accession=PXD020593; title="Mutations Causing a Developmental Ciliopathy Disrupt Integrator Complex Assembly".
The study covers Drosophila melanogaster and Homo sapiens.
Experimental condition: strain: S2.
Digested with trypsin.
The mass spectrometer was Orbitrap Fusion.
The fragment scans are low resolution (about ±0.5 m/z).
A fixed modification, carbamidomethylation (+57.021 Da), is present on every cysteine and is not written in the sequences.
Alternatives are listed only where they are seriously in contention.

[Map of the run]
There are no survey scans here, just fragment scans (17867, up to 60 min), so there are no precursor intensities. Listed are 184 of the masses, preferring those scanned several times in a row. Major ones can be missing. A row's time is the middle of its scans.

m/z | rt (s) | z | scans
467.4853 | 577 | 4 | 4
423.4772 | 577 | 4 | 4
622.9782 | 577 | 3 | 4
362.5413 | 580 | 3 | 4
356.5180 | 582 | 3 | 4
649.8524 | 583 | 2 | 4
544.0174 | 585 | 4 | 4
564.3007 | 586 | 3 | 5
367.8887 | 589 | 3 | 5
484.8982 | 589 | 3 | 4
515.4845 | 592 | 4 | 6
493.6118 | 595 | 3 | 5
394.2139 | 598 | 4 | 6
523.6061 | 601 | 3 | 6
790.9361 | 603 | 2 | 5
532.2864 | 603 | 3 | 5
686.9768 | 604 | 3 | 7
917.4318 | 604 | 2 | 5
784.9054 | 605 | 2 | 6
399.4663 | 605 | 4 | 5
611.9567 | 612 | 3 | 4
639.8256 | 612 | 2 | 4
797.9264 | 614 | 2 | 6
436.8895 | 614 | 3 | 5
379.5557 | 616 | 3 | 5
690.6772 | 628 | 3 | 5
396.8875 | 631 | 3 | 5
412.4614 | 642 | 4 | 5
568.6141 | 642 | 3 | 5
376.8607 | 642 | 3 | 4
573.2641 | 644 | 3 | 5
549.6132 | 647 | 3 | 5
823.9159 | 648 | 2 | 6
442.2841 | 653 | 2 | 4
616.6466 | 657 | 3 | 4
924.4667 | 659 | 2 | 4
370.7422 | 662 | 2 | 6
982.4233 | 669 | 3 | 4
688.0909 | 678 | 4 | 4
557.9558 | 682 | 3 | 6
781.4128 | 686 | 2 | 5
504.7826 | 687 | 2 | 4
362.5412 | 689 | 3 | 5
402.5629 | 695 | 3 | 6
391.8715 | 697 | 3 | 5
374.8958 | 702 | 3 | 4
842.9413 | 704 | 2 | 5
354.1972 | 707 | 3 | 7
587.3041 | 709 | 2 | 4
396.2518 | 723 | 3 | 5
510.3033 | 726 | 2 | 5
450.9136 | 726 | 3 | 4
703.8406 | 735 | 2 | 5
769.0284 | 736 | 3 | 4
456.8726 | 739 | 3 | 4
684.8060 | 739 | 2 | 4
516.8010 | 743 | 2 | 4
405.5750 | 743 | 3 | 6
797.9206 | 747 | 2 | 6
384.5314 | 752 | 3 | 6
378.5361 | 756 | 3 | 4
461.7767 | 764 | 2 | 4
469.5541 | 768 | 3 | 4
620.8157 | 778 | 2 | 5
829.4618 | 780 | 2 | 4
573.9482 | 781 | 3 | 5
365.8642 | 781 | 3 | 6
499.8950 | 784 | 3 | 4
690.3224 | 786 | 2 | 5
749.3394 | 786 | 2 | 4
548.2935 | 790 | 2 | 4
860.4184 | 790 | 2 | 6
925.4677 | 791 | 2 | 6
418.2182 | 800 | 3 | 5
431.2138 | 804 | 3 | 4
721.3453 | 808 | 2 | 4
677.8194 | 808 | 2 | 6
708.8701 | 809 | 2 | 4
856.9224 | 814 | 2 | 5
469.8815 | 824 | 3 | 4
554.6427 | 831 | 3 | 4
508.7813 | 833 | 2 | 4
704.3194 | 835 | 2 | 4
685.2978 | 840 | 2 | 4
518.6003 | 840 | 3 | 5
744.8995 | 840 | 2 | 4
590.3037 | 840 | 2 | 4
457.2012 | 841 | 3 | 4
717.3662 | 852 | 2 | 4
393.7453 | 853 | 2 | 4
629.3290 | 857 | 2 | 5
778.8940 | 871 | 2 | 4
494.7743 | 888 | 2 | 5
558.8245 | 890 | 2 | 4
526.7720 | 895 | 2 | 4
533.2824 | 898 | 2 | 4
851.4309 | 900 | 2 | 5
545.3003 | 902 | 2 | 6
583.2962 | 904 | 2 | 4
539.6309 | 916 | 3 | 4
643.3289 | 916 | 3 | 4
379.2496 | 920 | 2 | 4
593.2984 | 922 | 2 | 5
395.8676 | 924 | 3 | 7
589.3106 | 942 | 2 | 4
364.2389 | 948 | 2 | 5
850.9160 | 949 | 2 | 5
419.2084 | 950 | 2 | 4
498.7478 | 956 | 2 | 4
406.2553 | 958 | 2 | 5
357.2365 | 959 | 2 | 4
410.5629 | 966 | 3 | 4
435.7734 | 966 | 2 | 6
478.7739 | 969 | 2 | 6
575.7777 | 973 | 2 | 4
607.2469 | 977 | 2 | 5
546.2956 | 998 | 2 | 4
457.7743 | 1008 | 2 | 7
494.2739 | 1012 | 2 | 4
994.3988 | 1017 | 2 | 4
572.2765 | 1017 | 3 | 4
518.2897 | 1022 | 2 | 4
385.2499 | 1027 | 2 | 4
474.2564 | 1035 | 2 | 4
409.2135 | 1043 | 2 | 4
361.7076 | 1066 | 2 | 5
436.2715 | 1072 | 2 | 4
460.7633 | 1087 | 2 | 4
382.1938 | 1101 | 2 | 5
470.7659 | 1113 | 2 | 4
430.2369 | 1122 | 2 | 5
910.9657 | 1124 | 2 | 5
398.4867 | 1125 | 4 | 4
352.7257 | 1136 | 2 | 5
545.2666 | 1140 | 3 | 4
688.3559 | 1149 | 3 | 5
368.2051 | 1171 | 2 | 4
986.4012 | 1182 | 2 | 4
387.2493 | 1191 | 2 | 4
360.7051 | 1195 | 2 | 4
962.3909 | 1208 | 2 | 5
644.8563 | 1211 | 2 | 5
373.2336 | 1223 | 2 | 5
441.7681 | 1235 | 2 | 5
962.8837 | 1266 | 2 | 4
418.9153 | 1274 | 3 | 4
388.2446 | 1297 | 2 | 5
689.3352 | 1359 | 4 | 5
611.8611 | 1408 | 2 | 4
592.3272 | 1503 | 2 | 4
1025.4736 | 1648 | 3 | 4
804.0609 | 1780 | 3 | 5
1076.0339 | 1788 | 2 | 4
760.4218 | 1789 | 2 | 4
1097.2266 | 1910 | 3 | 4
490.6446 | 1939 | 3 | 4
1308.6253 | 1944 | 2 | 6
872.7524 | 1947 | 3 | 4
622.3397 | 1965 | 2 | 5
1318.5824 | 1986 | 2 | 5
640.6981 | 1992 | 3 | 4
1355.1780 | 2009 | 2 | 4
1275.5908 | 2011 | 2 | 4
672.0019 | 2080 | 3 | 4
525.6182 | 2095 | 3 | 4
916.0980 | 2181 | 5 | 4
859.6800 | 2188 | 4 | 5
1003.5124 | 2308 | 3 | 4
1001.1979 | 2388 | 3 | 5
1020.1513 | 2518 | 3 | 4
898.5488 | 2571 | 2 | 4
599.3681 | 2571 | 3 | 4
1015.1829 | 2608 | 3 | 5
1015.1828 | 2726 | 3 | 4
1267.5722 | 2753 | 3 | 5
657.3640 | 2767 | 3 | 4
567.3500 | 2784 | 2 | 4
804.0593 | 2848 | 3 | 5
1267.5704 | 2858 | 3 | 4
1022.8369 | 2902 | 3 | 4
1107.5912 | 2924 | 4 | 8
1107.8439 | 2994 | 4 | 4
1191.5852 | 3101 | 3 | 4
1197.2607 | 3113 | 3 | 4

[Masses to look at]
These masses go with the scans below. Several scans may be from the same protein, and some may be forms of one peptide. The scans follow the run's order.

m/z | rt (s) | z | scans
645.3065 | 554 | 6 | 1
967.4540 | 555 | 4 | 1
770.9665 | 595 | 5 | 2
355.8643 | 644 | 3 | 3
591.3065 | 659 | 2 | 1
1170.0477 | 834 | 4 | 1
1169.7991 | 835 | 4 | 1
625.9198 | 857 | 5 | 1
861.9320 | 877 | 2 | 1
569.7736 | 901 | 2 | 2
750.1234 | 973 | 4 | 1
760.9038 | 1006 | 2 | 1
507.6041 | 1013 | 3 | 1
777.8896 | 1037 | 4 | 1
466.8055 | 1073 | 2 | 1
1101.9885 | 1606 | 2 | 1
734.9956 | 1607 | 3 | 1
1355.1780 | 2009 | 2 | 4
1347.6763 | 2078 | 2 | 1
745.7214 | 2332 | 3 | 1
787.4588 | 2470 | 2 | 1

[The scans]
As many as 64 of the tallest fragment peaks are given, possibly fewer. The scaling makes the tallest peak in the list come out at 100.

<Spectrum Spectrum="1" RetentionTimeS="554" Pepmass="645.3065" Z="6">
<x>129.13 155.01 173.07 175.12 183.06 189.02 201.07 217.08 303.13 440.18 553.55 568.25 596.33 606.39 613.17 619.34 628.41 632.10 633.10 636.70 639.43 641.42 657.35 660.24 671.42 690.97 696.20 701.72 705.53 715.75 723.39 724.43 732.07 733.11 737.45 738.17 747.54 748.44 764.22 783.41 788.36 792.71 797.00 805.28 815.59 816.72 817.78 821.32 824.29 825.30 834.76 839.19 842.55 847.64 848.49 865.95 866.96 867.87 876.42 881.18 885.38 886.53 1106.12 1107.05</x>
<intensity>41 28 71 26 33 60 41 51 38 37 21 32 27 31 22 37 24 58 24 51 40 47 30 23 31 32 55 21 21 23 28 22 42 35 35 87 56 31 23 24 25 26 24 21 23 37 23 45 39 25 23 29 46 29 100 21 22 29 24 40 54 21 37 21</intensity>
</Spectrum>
Matched peaks: [(175.12, "y1"), (303.13, "y2"), (440.18, "y3"), (568.25, "y4"), (696.20, "y5"), (824.29, "y6"), (797.00, "y12^2"), (705.53, "y16^3"), (1106.12, "y17^2"), (783.41, "y18^3"), (201.07, "b2"), (183.06, "b2-H2O"), (173.07, "a2"), (825.30, "y6 isotope")]
Peptide matches:
1. LSEANANNM(ox)NHLPPHPQQQHQQQQQQQQQHQR, 0.99
Source protein: SANT domain protein SMRTER (Smr, Q9U4I2)

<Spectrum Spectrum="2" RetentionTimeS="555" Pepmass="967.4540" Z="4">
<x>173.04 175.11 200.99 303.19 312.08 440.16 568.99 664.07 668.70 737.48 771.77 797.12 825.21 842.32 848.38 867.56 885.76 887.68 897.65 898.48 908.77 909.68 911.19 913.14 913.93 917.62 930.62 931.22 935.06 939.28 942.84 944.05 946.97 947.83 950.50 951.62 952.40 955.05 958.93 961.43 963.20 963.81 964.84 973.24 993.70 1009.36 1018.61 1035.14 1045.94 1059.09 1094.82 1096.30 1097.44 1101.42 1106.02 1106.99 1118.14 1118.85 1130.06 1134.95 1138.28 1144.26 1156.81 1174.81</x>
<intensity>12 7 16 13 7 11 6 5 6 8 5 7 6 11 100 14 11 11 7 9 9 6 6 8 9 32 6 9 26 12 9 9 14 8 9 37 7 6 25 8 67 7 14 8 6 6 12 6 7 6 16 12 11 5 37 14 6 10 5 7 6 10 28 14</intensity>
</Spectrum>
The same neutral mass as scan 1, at another charge and at about the same time. Recurring here: that scan's b2, y1, y2, y3 and y17^2.
Matched peaks: [(175.11, "y1"), (303.19, "y2"), (440.16, "y3"), (1106.02, "y17^2"), (1174.81, "y18^2"), (848.38, "y20^3"), (885.76, "y21^3"), (1018.61, "y24^3"), (200.99, "b2"), (961.43, "b9"), (1138.28, "b20^2"), (312.08, "b3-H2O"), (173.04, "a2"), (963.20, "parent-H2O^4")]
Peptide matches:
1. LSEANANNM(ox)NHLPPHPQQQHQQQQQQQQQHQR, 0.99
Source protein: SANT domain protein SMRTER (Smr, Q9U4I2)

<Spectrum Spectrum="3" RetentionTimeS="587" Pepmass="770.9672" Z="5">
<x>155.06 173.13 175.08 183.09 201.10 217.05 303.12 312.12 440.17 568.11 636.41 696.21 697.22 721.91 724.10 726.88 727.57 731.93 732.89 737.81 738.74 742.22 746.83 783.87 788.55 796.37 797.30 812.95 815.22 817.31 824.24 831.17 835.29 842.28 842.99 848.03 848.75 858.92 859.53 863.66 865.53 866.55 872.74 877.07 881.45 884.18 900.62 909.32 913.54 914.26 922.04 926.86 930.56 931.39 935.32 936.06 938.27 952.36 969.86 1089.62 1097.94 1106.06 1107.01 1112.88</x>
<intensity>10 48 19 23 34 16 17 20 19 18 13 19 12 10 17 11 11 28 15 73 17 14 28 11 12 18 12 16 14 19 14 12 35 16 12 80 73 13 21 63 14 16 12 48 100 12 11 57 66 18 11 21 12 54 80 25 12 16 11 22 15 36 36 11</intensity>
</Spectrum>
Against scan 2, this peptide measures about 15.99 Da lighter. The peaks in common include scan 2's b2, y1, y2, y3 and y17^2.
Matched peaks: [(175.08, "y1"), (303.12, "y2"), (440.17, "y3"), (696.21, "y5"), (824.24, "y6"), (952.36, "y7"), (865.53, "y13^2"), (1106.06, "y17^2"), (737.81, "y17^3"), (201.10, "b2"), (183.09, "b2-H2O"), (312.12, "b3-H2O"), (173.13, "a2")]
Peptide matches:
1. LSEANANNMNHLPPHPQQQHQQQQQQQQQHQR, 0.99
Source protein: SANT domain protein SMRTER (Smr, Q9U4I2)

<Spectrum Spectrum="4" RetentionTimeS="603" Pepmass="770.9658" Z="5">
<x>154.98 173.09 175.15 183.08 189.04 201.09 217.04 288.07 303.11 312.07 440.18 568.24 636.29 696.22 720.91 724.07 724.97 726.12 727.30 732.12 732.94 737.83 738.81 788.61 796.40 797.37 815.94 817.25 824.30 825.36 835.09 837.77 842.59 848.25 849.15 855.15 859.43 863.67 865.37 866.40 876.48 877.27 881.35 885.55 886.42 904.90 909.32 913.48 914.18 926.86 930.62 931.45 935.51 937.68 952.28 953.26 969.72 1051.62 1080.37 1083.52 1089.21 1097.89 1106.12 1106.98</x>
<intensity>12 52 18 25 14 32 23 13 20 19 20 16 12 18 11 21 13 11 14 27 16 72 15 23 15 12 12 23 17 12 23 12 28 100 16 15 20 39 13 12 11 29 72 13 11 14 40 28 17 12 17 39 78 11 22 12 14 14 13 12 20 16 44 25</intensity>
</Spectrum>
Same precursor as scan 3 and at about the same time. Shared peaks include that scan's y2, y3, y5, y6, y7, y13^2, y17^2 and y17^3.
Matched peaks: [(175.15, "y1"), (303.11, "y2"), (440.18, "y3"), (568.24, "y4"), (696.22, "y5"), (824.30, "y6"), (952.28, "y7"), (1080.37, "y8"), (865.37, "y13^2"), (1106.12, "y17^2"), (737.83, "y17^3"), (815.94, "y19^3"), (848.25, "y20^3"), (931.45, "y22^3"), (969.72, "y23^3"), (201.09, "b2"), (183.08, "b2-H2O"), (312.07, "b3-H2O"), (173.09, "a2"), (796.40, "b8-H2O or b21^3"), (953.26, "y7 isotope")]
Peptide matches:
1. LSEANANNMNHLPPHPQQQHQQQQQQQQQHQR, 0.99
Source protein: SANT domain protein SMRTER (Smr, Q9U4I2)

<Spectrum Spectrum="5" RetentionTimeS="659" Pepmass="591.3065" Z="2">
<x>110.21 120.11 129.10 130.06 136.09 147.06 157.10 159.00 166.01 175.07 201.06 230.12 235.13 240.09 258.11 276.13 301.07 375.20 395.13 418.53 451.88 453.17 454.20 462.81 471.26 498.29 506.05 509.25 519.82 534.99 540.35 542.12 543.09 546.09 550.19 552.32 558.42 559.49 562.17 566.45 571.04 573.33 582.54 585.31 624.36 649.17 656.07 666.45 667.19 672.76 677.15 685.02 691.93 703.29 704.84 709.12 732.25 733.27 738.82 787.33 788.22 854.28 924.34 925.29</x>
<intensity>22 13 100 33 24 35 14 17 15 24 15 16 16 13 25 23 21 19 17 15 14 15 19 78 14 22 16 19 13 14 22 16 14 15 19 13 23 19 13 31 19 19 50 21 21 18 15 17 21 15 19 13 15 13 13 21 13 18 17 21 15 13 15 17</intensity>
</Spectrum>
Matched peaks: [(147.06, "y1"), (276.13, "y2"), (375.20, "y3"), (787.33, "y7"), (924.34, "y8"), (462.81, "y8^2"), (498.29, "y9^2"), (258.11, "b2"), (395.13, "b3"), (509.25, "b4"), (129.10, "y1-H2O"), (471.26, "y4-NH3"), (240.09, "b2-H2O"), (230.12, "a2"), (582.54, "parent-H2O^2")]
Peptide matches:
1. WAHNQGLVEK, 0.99
Source protein: SANT domain protein SMRTER (Smr, Q9U4I2)

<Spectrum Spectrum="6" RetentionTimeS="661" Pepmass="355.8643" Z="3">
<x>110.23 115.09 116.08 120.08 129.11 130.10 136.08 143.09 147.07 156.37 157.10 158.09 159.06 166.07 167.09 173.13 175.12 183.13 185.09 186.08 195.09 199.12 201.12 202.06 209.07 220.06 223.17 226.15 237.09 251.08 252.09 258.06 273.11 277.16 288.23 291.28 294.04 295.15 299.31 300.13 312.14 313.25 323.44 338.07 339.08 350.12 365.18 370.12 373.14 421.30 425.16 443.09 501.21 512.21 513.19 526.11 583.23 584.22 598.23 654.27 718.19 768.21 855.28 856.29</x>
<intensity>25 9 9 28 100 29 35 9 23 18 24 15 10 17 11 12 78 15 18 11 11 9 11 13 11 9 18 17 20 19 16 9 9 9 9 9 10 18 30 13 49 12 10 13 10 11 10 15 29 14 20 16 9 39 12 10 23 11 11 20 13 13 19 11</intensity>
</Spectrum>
Matched peaks: [(175.12, "y1"), (312.14, "y2"), (425.16, "y3"), (512.21, "y4"), (583.23, "y5"), (654.27, "y6"), (855.28, "y8"), (294.04, "y2-H2O"), (350.12, "parent-H2O^3"), (513.19, "y4 isotope"), (584.22, "y5 isotope"), (856.29, "y8 isotope")]
Peptide matches:
1. LPSNAASIHR, 0.99
Source protein: a variant or close relative of SANT domain protein SMRTER (Smr, Q9U4I2)

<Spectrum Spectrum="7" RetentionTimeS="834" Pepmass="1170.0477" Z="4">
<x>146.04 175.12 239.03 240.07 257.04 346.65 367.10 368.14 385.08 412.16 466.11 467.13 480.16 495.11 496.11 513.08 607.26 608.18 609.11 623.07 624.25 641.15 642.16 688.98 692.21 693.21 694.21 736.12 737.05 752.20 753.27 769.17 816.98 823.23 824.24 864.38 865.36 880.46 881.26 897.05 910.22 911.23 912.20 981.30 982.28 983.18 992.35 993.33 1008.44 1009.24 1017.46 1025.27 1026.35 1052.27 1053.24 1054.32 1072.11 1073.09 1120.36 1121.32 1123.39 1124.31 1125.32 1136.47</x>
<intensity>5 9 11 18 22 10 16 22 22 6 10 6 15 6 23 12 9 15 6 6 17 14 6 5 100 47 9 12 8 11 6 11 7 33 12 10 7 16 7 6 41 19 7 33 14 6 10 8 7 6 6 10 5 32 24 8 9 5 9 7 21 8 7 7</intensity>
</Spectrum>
Matched peaks: [(466.11, "y3"), (692.21, "y5"), (346.65, "y5^2"), (823.23, "y6"), (412.16, "y6^2"), (910.22, "y7"), (981.30, "y8"), (1052.27, "y9"), (1123.39, "y10"), (239.03, "b2"), (367.10, "b3"), (480.16, "b4"), (608.18, "b5"), (736.12, "b6"), (864.38, "b7"), (992.35, "b8"), (1120.36, "b9"), (816.98, "b13^2"), (175.12, "y1 or b3-H2O^2"), (609.11, "b5 isotope"), (693.21, "y5 isotope"), (824.24, "y6 isotope"), (865.36, "b7 isotope"), (911.23, "y7 isotope"), (982.28, "y8 isotope"), (1053.24, "y9 isotope"), (1121.32, "b9 isotope"), (1124.31, "y10 isotope")]
Peptide matches:
1. HTQIQQQQQQQQQQQQQQQQQQQQQQQQAAASMPEYQR picked at isotope +1, 0.40
Source protein: SANT domain protein SMRTER (Smr, Q9U4I2), if the peptide is right

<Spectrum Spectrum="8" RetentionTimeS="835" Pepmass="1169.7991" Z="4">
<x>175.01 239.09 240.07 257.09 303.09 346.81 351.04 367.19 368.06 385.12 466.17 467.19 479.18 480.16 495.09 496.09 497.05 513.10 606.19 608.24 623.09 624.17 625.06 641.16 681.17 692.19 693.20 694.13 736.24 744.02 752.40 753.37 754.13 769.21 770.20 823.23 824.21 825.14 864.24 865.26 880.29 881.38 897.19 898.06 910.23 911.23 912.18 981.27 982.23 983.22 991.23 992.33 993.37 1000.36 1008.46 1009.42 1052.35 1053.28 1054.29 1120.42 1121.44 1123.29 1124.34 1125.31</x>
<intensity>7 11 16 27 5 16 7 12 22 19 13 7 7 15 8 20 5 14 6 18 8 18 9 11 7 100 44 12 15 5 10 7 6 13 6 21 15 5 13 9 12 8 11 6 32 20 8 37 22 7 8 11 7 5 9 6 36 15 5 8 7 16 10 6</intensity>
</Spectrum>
Matched peaks: [(175.01, "y1"), (303.09, "y2"), (466.17, "y3"), (692.19, "y5"), (346.81, "y5^2"), (823.23, "y6"), (910.23, "y7"), (981.27, "y8"), (1052.35, "y9"), (1123.29, "y10"), (239.09, "b2"), (367.19, "b3"), (480.16, "b4"), (608.24, "b5"), (736.24, "b6"), (864.24, "b7"), (992.33, "b8"), (1120.42, "b9"), (693.20, "y5 isotope"), (865.26, "b7 isotope"), (911.23, "y7 isotope"), (982.23, "y8 isotope"), (993.37, "b8 isotope"), (1053.28, "y9 isotope"), (1121.44, "b9 isotope"), (1124.34, "y10 isotope")]
Peptide matches:
1. HTQIQQQQQQQQQQQQQQQQQQQQQQQQAAASMPEYQR, 0.99
Source protein: SANT domain protein SMRTER (Smr, Q9U4I2)

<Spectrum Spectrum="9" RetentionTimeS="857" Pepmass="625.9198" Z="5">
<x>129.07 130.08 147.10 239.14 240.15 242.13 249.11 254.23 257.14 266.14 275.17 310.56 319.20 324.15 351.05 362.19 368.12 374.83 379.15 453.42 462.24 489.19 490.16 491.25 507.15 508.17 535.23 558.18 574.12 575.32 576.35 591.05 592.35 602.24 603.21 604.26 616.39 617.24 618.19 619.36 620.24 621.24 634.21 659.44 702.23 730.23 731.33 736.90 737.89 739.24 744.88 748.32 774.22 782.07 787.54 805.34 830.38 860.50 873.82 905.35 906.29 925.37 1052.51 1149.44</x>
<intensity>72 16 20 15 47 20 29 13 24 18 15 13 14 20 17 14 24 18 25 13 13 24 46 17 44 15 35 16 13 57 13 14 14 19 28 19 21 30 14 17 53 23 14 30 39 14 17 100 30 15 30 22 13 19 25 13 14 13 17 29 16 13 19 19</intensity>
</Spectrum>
Matched peaks: [(147.10, "y1"), (275.17, "y2"), (535.23, "y4"), (905.35, "y8"), (1052.51, "y9"), (1149.44, "y10"), (575.32, "y10^2"), (736.90, "y13^2"), (805.34, "y14^2"), (266.14, "b2"), (379.15, "b3"), (507.15, "b4"), (254.23, "b4^2"), (620.24, "b5"), (310.56, "b5^2"), (748.32, "b6"), (374.83, "b6^2"), (129.07, "y1-H2O"), (257.14, "y2-H2O"), (830.38, "y7-H2O"), (860.50, "y15-H2O^2"), (489.19, "b4-H2O"), (490.16, "b4-NH3"), (602.24, "b5-H2O"), (603.21, "b5-NH3"), (731.33, "b6-NH3"), (351.05, "a3"), (491.25, "b4-NH3 isotope"), (508.17, "b4 isotope"), (621.24, "b5 isotope"), (906.29, "y8 isotope")]
Peptide matches:
1. QHLQLQQQQQQQHPPEPFGGQQPYKK, 0.99
Source protein: SANT domain protein SMRTER (Smr, Q9U4I2)

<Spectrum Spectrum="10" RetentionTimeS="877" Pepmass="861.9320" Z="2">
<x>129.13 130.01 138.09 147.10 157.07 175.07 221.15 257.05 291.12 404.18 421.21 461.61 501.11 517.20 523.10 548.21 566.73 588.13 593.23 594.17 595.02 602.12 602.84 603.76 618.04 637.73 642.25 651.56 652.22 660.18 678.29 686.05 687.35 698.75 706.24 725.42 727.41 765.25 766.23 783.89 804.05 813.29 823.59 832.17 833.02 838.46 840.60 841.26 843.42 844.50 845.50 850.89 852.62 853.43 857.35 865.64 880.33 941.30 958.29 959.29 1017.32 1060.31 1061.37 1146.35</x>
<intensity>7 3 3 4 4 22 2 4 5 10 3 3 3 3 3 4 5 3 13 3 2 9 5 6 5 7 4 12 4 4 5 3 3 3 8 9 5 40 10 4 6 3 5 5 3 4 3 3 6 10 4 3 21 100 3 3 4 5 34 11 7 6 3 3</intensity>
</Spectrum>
Matched peaks: [(175.07, "y1"), (421.21, "y3"), (765.25, "y7"), (880.33, "y8"), (1146.35, "y10"), (698.75, "y12^2"), (706.24, "b6"), (843.42, "b7"), (958.29, "b8"), (602.12, "b11^2"), (651.56, "b12^2"), (725.42, "b13^2"), (157.07, "y1-H2O"), (257.05, "y2-NH3"), (404.18, "y3-NH3"), (941.30, "b8-NH3"), (593.23, "b11-H2O^2"), (129.13, "a1"), (852.62, "parent-H2O^2"), (766.23, "y7 isotope"), (959.29, "b8 isotope")]
Peptide matches:
1. RLGYSEHDSSAVFVR, 0.99
Source protein: Cytokine-like nuclear factor N-PAC (Ndf, Q8T079)

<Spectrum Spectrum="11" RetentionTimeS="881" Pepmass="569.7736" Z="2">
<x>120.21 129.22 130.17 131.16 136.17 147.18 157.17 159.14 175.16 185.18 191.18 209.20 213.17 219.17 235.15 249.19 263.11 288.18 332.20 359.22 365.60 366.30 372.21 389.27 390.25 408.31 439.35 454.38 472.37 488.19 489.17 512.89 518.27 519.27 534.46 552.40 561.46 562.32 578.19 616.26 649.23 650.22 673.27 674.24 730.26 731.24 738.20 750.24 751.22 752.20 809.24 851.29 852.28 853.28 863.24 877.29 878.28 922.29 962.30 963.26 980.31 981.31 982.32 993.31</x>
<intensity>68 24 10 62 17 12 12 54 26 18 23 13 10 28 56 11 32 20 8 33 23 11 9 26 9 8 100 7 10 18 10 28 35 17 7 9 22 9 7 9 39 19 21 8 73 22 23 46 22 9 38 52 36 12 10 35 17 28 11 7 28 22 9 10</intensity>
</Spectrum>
Matched peaks: [(175.16, "y1"), (389.27, "y3"), (518.27, "y4"), (649.23, "y5"), (980.31, "y8"), (159.14, "b2"), (372.21, "y3-NH3"), (131.16, "a2"), (288.18, "y2 or b3"), (750.24, "y6 or b7"), (851.29, "y7 or b8"), (390.25, "y3 isotope"), (650.22, "y5 isotope"), (981.31, "y8 isotope")]
Peptide matches:
1. SAETTMETLR, 0.99
Source protein: SANT domain protein SMRTER (Smr, Q9U4I2)

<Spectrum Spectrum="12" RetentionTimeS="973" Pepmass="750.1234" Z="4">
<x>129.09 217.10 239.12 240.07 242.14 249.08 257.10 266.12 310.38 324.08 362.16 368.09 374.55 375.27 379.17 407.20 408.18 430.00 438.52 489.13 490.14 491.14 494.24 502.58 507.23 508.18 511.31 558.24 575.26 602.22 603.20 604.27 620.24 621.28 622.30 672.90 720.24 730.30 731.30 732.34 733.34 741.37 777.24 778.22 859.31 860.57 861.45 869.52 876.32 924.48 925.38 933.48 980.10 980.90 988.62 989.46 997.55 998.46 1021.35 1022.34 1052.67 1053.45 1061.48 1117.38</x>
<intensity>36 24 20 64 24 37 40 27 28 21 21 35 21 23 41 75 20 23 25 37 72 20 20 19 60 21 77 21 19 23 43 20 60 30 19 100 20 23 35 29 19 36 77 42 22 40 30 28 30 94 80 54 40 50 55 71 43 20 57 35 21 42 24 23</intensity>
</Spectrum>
Relative to scan 9, this peptide measures about 128.10 Da lighter. The peaks in common include scan 9's b2, b3, b4, b5 and b6^2. Moved by the same mass, divided by the ion's charge: that scan's y4 to 407.20 (y3 here), y8 to 777.24 (y7 here), y10 to 1021.35 (y9 here), y10^2 to 511.31 (y9^2 here), y13^2 to 672.90 (y12^2 here).
Matched peaks: [(407.20, "y3"), (720.24, "y6"), (777.24, "y7"), (1021.35, "y9"), (511.31, "y9^2"), (672.90, "y12^2"), (741.37, "y13^2"), (869.52, "y15^2"), (933.48, "y16^2"), (997.55, "y17^2"), (1061.48, "y18^2"), (266.12, "b2"), (379.17, "b3"), (507.23, "b4"), (620.24, "b5"), (374.55, "b6^2"), (989.46, "b16^2"), (129.09, "y1-H2O"), (1052.67, "y18-H2O^2"), (362.16, "b3-NH3"), (602.22, "b5-H2O"), (730.30, "b6-H2O"), (859.31, "b7-NH3"), (876.32, "b7 or b14^2"), (924.48, "y8 or b15^2"), (408.18, "y3 isotope"), (508.18, "b4 isotope"), (621.28, "b5 isotope"), (778.22, "y7 isotope"), (1022.34, "y9 isotope")]
Peptide matches:
1. QHLQLQQQQQQQHPPEPFGGQQPYK, 0.99
Source protein: SANT domain protein SMRTER (Smr, Q9U4I2)

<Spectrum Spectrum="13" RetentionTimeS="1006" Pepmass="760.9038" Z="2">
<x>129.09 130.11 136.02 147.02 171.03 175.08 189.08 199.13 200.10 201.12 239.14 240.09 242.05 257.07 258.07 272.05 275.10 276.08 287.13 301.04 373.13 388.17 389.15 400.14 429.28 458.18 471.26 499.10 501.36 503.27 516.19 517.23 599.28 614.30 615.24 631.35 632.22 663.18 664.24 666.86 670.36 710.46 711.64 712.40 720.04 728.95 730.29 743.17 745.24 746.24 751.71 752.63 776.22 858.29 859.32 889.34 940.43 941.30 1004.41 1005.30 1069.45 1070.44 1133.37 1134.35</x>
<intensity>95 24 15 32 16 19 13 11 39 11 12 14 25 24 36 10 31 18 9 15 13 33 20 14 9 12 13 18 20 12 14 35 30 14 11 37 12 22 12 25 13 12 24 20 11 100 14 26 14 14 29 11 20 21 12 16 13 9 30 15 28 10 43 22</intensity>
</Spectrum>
Matched peaks: [(147.02, "y1"), (275.10, "y2"), (516.19, "y4"), (663.18, "y5"), (776.22, "y6"), (889.34, "y7"), (1004.41, "y8"), (1133.37, "y9"), (631.35, "y10^2"), (666.86, "y11^2"), (710.46, "y12^2"), (189.08, "b2"), (517.23, "b5"), (745.24, "b7"), (858.29, "b8"), (129.09, "y1-H2O"), (257.07, "y2-H2O"), (258.07, "y2-NH3"), (171.03, "b2-H2O"), (242.05, "b3-H2O"), (614.30, "b6-H2O"), (388.17, "y3 or b4"), (499.10, "b5-H2O or y4-NH3"), (751.71, "parent-H2O^2"), (664.24, "y5 isotope"), (859.32, "b8 isotope"), (1134.35, "y9 isotope")]
Peptide matches:
1. TSAKEDLLM(ox)QIQK, 0.99
Source protein: SANT domain protein SMRTER (Smr, Q9U4I2)

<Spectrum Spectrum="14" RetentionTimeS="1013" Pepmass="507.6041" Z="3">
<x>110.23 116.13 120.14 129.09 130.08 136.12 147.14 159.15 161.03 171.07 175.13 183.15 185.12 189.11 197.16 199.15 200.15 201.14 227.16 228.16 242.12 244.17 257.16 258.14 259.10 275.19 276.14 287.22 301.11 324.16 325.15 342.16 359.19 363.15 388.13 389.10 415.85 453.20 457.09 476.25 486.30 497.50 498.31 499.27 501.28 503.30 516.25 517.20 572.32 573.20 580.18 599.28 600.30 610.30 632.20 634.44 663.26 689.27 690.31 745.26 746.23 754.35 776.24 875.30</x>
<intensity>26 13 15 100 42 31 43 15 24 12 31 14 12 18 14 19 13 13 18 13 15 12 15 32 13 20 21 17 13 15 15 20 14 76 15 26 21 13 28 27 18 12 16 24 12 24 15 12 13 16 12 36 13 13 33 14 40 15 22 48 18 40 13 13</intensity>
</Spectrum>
The same neutral mass as scan 13, in a different charge state and at about the same time. Shared peaks include scan 13's b2, b7, y1, y2, y4 and y5.
Matched peaks: [(147.14, "y1"), (275.19, "y2"), (516.25, "y4"), (663.26, "y5"), (389.10, "y6^2"), (189.11, "b2"), (632.20, "b6"), (745.26, "b7"), (129.09, "y1-H2O"), (161.03, "a2"), (388.13, "b4 or y3"), (746.23, "b7 isotope")]
Peptide matches:
1. TSAKEDLLM(ox)QIQK, 0.99
Source protein: SANT domain protein SMRTER (Smr, Q9U4I2)

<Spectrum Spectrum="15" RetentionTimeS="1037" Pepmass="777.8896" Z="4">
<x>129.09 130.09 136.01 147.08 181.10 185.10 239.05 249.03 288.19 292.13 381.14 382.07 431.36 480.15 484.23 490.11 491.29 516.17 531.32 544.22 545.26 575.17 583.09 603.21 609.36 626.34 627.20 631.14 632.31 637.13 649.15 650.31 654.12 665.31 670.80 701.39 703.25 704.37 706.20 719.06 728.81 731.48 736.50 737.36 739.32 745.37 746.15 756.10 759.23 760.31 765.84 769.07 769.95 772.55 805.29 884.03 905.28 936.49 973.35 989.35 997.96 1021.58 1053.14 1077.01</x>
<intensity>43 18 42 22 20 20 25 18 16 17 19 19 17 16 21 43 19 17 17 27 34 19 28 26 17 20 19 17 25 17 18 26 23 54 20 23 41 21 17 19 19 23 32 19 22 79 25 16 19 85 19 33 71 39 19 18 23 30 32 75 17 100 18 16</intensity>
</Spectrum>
Compared with scan 9, this peptide measures about 17.03 Da lighter. The peaks in common include that scan's y1, y8, y13^2 and y14^2. Moved by the same mass: that scan's b2 to 249.03, b4 to 490.11, b5 to 603.21, b6 to 731.48.
Matched peaks: [(147.08, "y1"), (905.28, "y8"), (736.50, "y13^2"), (805.29, "y14^2"), (665.31, "y17^3"), (249.03, "b2"), (490.11, "b4"), (603.21, "b5"), (731.48, "b6"), (654.12, "b16^3"), (129.09, "y1-H2O"), (575.17, "y10^2 or a5"), (136.01, "immonium Y"), (491.29, "b4 isotope")]
Peptide matches:
1. (pyro)-QHLQLQQQQQQQHPPEPFGGQQPYKK, 0.90
Source protein: SANT domain protein SMRTER (Smr, Q9U4I2)

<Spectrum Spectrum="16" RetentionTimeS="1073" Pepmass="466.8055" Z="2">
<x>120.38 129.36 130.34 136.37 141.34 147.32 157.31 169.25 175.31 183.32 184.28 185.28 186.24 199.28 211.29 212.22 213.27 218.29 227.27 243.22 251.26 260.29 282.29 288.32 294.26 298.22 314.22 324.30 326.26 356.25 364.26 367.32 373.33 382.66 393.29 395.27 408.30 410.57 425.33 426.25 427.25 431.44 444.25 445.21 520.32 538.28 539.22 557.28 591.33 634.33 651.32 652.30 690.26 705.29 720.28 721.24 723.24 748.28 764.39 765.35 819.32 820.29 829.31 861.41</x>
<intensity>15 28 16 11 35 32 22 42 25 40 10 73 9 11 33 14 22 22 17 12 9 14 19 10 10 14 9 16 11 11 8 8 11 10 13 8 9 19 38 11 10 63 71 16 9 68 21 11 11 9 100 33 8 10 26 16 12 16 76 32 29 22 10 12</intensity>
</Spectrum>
Matched peaks: [(175.31, "y1"), (288.32, "y2"), (425.33, "y3"), (538.28, "y4"), (651.32, "y5"), (326.26, "y5^2"), (764.39, "y6"), (431.44, "y7^2"), (169.25, "b2"), (282.29, "b3"), (395.27, "b4"), (408.30, "y3-NH3"), (141.34, "a2"), (426.25, "y3 isotope"), (539.22, "y4 isotope"), (652.30, "y5 isotope"), (765.35, "y6 isotope")]
Peptide matches:
1. APLLLHIR, 0.99
Source protein: SANT domain protein SMRTER (Smr, Q9U4I2)

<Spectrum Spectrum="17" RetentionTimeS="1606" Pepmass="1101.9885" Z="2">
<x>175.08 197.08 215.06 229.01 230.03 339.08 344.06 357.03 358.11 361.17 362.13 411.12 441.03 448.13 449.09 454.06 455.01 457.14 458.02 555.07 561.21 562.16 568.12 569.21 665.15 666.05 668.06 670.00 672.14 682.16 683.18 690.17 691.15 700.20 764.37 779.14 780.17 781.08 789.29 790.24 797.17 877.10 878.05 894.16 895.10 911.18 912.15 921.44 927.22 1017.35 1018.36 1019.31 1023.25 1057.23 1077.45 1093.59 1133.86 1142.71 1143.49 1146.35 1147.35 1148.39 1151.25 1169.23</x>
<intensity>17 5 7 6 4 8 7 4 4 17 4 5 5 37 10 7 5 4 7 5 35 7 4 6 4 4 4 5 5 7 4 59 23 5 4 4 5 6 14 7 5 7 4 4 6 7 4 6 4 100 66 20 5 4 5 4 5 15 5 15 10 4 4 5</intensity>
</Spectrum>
Matched peaks: [(175.08, "y1"), (361.17, "y2"), (448.13, "y3"), (561.21, "y4"), (690.17, "y5"), (789.29, "y6"), (1017.35, "y8"), (1146.35, "y9"), (357.03, "b3"), (700.20, "b6"), (1057.23, "b9"), (344.06, "y2-NH3"), (339.08, "b3-H2O"), (454.06, "b4-H2O"), (568.12, "b5-H2O"), (569.21, "b5-NH3"), (682.16, "b6-H2O"), (797.17, "b7-NH3"), (911.18, "b8-H2O"), (1169.23, "b10-NH3"), (215.06, "a2"), (362.13, "y2 isotope"), (449.09, "y3 isotope"), (562.16, "y4 isotope"), (691.15, "y5 isotope"), (790.24, "y6 isotope"), (1018.36, "y8 isotope"), (1147.35, "y9 isotope")]
Peptide matches:
1. ELNDNNNDQEPMVELSWR, 0.99
Source protein: SANT domain protein SMRTER (Smr, Q9U4I2)

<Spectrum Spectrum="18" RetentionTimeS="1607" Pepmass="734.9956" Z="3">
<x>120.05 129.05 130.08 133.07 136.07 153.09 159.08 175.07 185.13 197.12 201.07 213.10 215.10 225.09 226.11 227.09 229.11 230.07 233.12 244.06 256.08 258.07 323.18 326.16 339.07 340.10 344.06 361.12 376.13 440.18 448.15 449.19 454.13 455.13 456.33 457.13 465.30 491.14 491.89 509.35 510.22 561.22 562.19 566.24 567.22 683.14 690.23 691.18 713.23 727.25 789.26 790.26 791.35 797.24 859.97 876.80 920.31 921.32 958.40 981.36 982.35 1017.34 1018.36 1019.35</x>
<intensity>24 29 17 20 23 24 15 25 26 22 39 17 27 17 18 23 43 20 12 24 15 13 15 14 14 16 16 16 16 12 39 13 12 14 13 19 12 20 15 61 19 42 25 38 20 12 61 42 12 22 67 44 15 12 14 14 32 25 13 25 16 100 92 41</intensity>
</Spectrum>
Same neutral mass as scan 17, in a different charge state and at about the same time. Recurring here: that scan's y1, y2, y3, y4, y5, y6 and y8.
Matched peaks: [(175.07, "y1"), (361.12, "y2"), (448.15, "y3"), (561.22, "y4"), (690.23, "y5"), (789.26, "y6"), (920.31, "y7"), (1017.34, "y8"), (509.35, "y8^2"), (981.36, "y16^2"), (344.06, "y2-NH3"), (339.07, "b3-H2O"), (454.13, "b4-H2O"), (683.14, "b6-NH3"), (797.24, "b7-NH3"), (215.10, "a2"), (159.08, "immonium W"), (449.19, "y3 isotope"), (790.26, "y6 isotope")]
Peptide matches:
1. ELNDNNNDQEPMVELSWR, 0.99
Source protein: SANT domain protein SMRTER (Smr, Q9U4I2)

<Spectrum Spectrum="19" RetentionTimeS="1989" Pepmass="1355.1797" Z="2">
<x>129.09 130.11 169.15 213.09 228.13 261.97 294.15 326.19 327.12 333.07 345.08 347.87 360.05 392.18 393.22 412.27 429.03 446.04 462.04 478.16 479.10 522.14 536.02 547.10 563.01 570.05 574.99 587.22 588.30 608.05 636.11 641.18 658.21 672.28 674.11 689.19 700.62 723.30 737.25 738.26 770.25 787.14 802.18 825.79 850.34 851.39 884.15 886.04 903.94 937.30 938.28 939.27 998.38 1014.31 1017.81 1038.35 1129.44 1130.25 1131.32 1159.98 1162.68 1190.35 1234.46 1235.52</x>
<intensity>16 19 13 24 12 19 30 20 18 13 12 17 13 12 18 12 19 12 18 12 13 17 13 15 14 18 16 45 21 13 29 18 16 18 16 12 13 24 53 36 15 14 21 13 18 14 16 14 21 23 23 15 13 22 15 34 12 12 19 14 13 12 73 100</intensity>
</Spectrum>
Matched peaks: [(294.15, "y2"), (393.22, "y3"), (522.14, "y4"), (636.11, "y5"), (737.25, "y6"), (850.34, "y7"), (937.30, "y8"), (1038.35, "y9"), (1234.46, "y11"), (213.09, "b2"), (326.19, "b3"), (587.22, "b5"), (658.21, "b6"), (787.14, "b7"), (1014.31, "b9"), (1129.44, "b10"), (570.05, "b5-NH3"), (641.18, "b6-NH3"), (770.25, "b7-NH3"), (884.15, "b8-NH3"), (412.27, "a4"), (588.30, "b5 isotope")]
Peptide matches:
1. LVLNM(ox)AENLDQSMPVTSITNEVFK, 0.99
Source protein: Cytokine-like nuclear factor N-PAC (Ndf, Q8T079)

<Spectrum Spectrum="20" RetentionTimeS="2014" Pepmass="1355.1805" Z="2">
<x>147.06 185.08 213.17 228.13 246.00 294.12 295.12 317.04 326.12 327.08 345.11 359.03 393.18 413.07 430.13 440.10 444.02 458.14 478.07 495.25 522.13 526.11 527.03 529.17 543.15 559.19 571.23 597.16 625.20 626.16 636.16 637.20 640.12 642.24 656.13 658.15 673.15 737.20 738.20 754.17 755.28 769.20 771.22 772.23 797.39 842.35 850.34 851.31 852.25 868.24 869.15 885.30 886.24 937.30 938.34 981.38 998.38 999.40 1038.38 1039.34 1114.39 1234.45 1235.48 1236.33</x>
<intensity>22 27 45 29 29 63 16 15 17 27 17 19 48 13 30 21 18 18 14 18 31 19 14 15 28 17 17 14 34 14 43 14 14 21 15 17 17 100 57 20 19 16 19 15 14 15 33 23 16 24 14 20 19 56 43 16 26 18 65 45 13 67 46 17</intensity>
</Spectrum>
The same precursor as scan 19 and at about the same time. A modification may sit on another residue here, which would move the fragments between the two sites. Shared peaks include that scan's y3, y4, y5, y6, y7, y8, y9 and y11.
Matched peaks: [(147.06, "y1"), (294.12, "y2"), (393.18, "y3"), (522.13, "y4"), (636.16, "y5"), (737.20, "y6"), (850.34, "y7"), (937.30, "y8"), (1038.38, "y9"), (1234.45, "y11"), (213.17, "b2"), (326.12, "b3"), (440.10, "b4"), (571.23, "b5"), (642.24, "b6"), (771.22, "b7"), (885.30, "b8"), (998.38, "b9"), (625.20, "b6-NH3"), (754.17, "b7-NH3"), (868.24, "b8-NH3"), (981.38, "b9-NH3"), (185.08, "a2"), (543.15, "a5"), (626.16, "b6-NH3 isotope"), (637.20, "y5 isotope"), (738.20, "y6 isotope"), (851.31, "y7 isotope"), (869.15, "b8-NH3 isotope"), (938.34, "y8 isotope"), (999.40, "b9 isotope"), (1039.34, "y9 isotope"), (1235.48, "y11 isotope")]
Peptide matches:
1. LVLNMAENLDQSM(ox)PVTSITNEVFK, 0.99
Source protein: Cytokine-like nuclear factor N-PAC (Ndf, Q8T079)

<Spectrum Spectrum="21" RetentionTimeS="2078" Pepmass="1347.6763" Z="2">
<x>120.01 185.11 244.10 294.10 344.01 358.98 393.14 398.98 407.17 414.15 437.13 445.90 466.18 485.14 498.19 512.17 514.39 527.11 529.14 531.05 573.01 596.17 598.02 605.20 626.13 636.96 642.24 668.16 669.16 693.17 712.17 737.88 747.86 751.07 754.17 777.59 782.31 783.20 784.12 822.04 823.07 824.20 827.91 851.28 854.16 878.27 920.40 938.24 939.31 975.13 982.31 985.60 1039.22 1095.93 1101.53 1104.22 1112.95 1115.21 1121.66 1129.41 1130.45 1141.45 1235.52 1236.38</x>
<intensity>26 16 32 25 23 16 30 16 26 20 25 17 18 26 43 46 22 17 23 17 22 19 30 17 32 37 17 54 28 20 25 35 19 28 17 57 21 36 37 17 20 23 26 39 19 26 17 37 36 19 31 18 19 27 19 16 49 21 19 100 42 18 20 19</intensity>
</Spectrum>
Against scan 20, the neutral mass is about 15.01 Da lighter. Recurring here: that scan's b6, y2 and y3.
Matched peaks: [(294.10, "y2"), (393.14, "y3"), (636.96, "y5"), (737.88, "y6"), (851.28, "y7"), (938.24, "y8"), (1039.22, "y9"), (1235.52, "y11"), (642.24, "b6"), (754.17, "b7-NH3"), (185.11, "a2"), (120.01, "immonium F"), (1236.38, "y11 isotope")]
Peptide matches:
1. LVLNMAENLDQSMPVTSITN(deam)EVFK, 0.65
Source protein: Cytokine-like nuclear factor N-PAC (Ndf, Q8T079), if the peptide is right

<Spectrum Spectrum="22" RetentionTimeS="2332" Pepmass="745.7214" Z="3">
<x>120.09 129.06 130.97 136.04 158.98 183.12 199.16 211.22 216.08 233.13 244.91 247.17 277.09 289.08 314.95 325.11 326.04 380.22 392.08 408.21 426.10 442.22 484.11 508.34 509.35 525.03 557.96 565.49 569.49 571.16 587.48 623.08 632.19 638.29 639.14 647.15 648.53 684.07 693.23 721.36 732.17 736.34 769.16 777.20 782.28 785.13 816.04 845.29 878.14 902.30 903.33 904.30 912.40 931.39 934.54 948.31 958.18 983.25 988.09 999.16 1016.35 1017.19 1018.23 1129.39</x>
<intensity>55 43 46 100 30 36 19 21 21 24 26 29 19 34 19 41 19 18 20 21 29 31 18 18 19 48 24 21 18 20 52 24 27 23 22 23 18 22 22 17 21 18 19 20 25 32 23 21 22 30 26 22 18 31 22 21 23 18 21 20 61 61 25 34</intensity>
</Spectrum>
Matched peaks: [(442.22, "y4"), (571.16, "y5"), (408.21, "y7^2"), (902.30, "y8"), (1016.35, "y9"), (1129.39, "y10"), (565.49, "y10^2"), (623.08, "y16^3"), (693.23, "y18^3"), (158.98, "b2"), (129.06, "y1-H2O"), (130.97, "a2"), (120.09, "immonium F"), (136.04, "immonium Y")]
Peptide matches:
1. SAPLNTVLFYINSMLEASHK, 0.99
Source protein: Spindle assembly abnormal protein 6 homolog (Sas-6, Q9VAC8)

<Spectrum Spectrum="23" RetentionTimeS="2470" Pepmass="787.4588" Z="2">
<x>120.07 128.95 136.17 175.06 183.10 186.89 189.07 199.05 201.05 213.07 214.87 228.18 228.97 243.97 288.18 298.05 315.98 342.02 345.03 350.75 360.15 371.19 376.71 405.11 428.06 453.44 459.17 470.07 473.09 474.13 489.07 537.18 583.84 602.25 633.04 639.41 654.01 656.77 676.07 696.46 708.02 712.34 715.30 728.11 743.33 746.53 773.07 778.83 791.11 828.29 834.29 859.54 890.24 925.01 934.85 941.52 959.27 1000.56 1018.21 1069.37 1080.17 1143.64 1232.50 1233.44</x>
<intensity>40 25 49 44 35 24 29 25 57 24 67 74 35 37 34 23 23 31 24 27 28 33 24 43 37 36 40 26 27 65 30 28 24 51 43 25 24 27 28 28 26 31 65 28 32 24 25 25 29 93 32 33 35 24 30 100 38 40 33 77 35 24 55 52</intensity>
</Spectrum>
Matched peaks: [(175.06, "y1"), (288.18, "y2"), (474.13, "y3"), (602.25, "y4"), (715.30, "y5"), (828.29, "y6"), (941.52, "y7"), (1069.37, "y8"), (1232.50, "y9"), (342.02, "b3"), (633.04, "b5"), (859.54, "b7"), (728.11, "b6-H2O"), (201.05, "a2"), (136.17, "immonium Y"), (1233.44, "y9 isotope")]
Peptide matches:
1. EVIYQLLLQWIR, 0.99
Source protein: Protein immune deficiency (imd, Q7K4Z4)

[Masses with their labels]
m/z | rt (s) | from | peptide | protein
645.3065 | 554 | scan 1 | LSEANANNM(ox)NHLPPHPQQQHQQQQQQQQQHQR | Smr
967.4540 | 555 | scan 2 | LSEANANNM(ox)NHLPPHPQQQHQQQQQQQQQHQR | Smr
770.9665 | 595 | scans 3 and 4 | LSEANANNMNHLPPHPQQQHQQQQQQQQQHQR | Smr
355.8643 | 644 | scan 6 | LPSNAASIHR | a variant or close relative of Smr
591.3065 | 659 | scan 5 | WAHNQGLVEK | Smr
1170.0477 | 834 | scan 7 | HTQIQQQQQQQQQQQQQQQQQQQQQQQQAAASMPEYQR picked at isotope +1 (only a guess) | Smr, if the peptide is right
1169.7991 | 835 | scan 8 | HTQIQQQQQQQQQQQQQQQQQQQQQQQQAAASMPEYQR | Smr
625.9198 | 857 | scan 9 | QHLQLQQQQQQQHPPEPFGGQQPYKK | Smr
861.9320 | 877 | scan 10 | RLGYSEHDSSAVFVR | Ndf
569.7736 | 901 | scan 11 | SAETTMETLR | Smr
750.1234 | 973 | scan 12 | QHLQLQQQQQQQHPPEPFGGQQPYK | Smr
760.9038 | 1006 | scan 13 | TSAKEDLLM(ox)QIQK | Smr
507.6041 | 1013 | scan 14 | TSAKEDLLM(ox)QIQK | Smr
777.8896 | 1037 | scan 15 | (pyro)-QHLQLQQQQQQQHPPEPFGGQQPYKK | Smr
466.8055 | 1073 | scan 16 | APLLLHIR | Smr
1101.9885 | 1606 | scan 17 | ELNDNNNDQEPMVELSWR | Smr
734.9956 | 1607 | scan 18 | ELNDNNNDQEPMVELSWR | Smr
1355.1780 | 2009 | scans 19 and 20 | LVLNMAENLDQSM(ox)PVTSITNEVFK | Ndf
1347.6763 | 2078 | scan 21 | LVLNMAENLDQSMPVTSITN(deam)EVFK (uncertain) | Ndf, if the peptide is right
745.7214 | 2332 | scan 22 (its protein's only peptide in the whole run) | SAPLNTVLFYINSMLEASHK | Sas-6 (rests on one peptide)
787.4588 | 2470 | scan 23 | EVIYQLLLQWIR | imd

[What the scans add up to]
- Scans 1, 2, 3, 4, 5, 6, 8, 9, 11, 12, 13, 14, 15, 16, 17 and 18: 10 peptides of SANT domain protein SMRTER (Smr, Q9U4I2) or of its close relatives. Scan 7 may belong here too.
- Scans 10, 19 and 20: 2 peptides of Cytokine-like nuclear factor N-PAC (Ndf, Q8T079). These scans cover residues 558-581 and 585-599 of its 602 residues. Scan 21 may belong here too.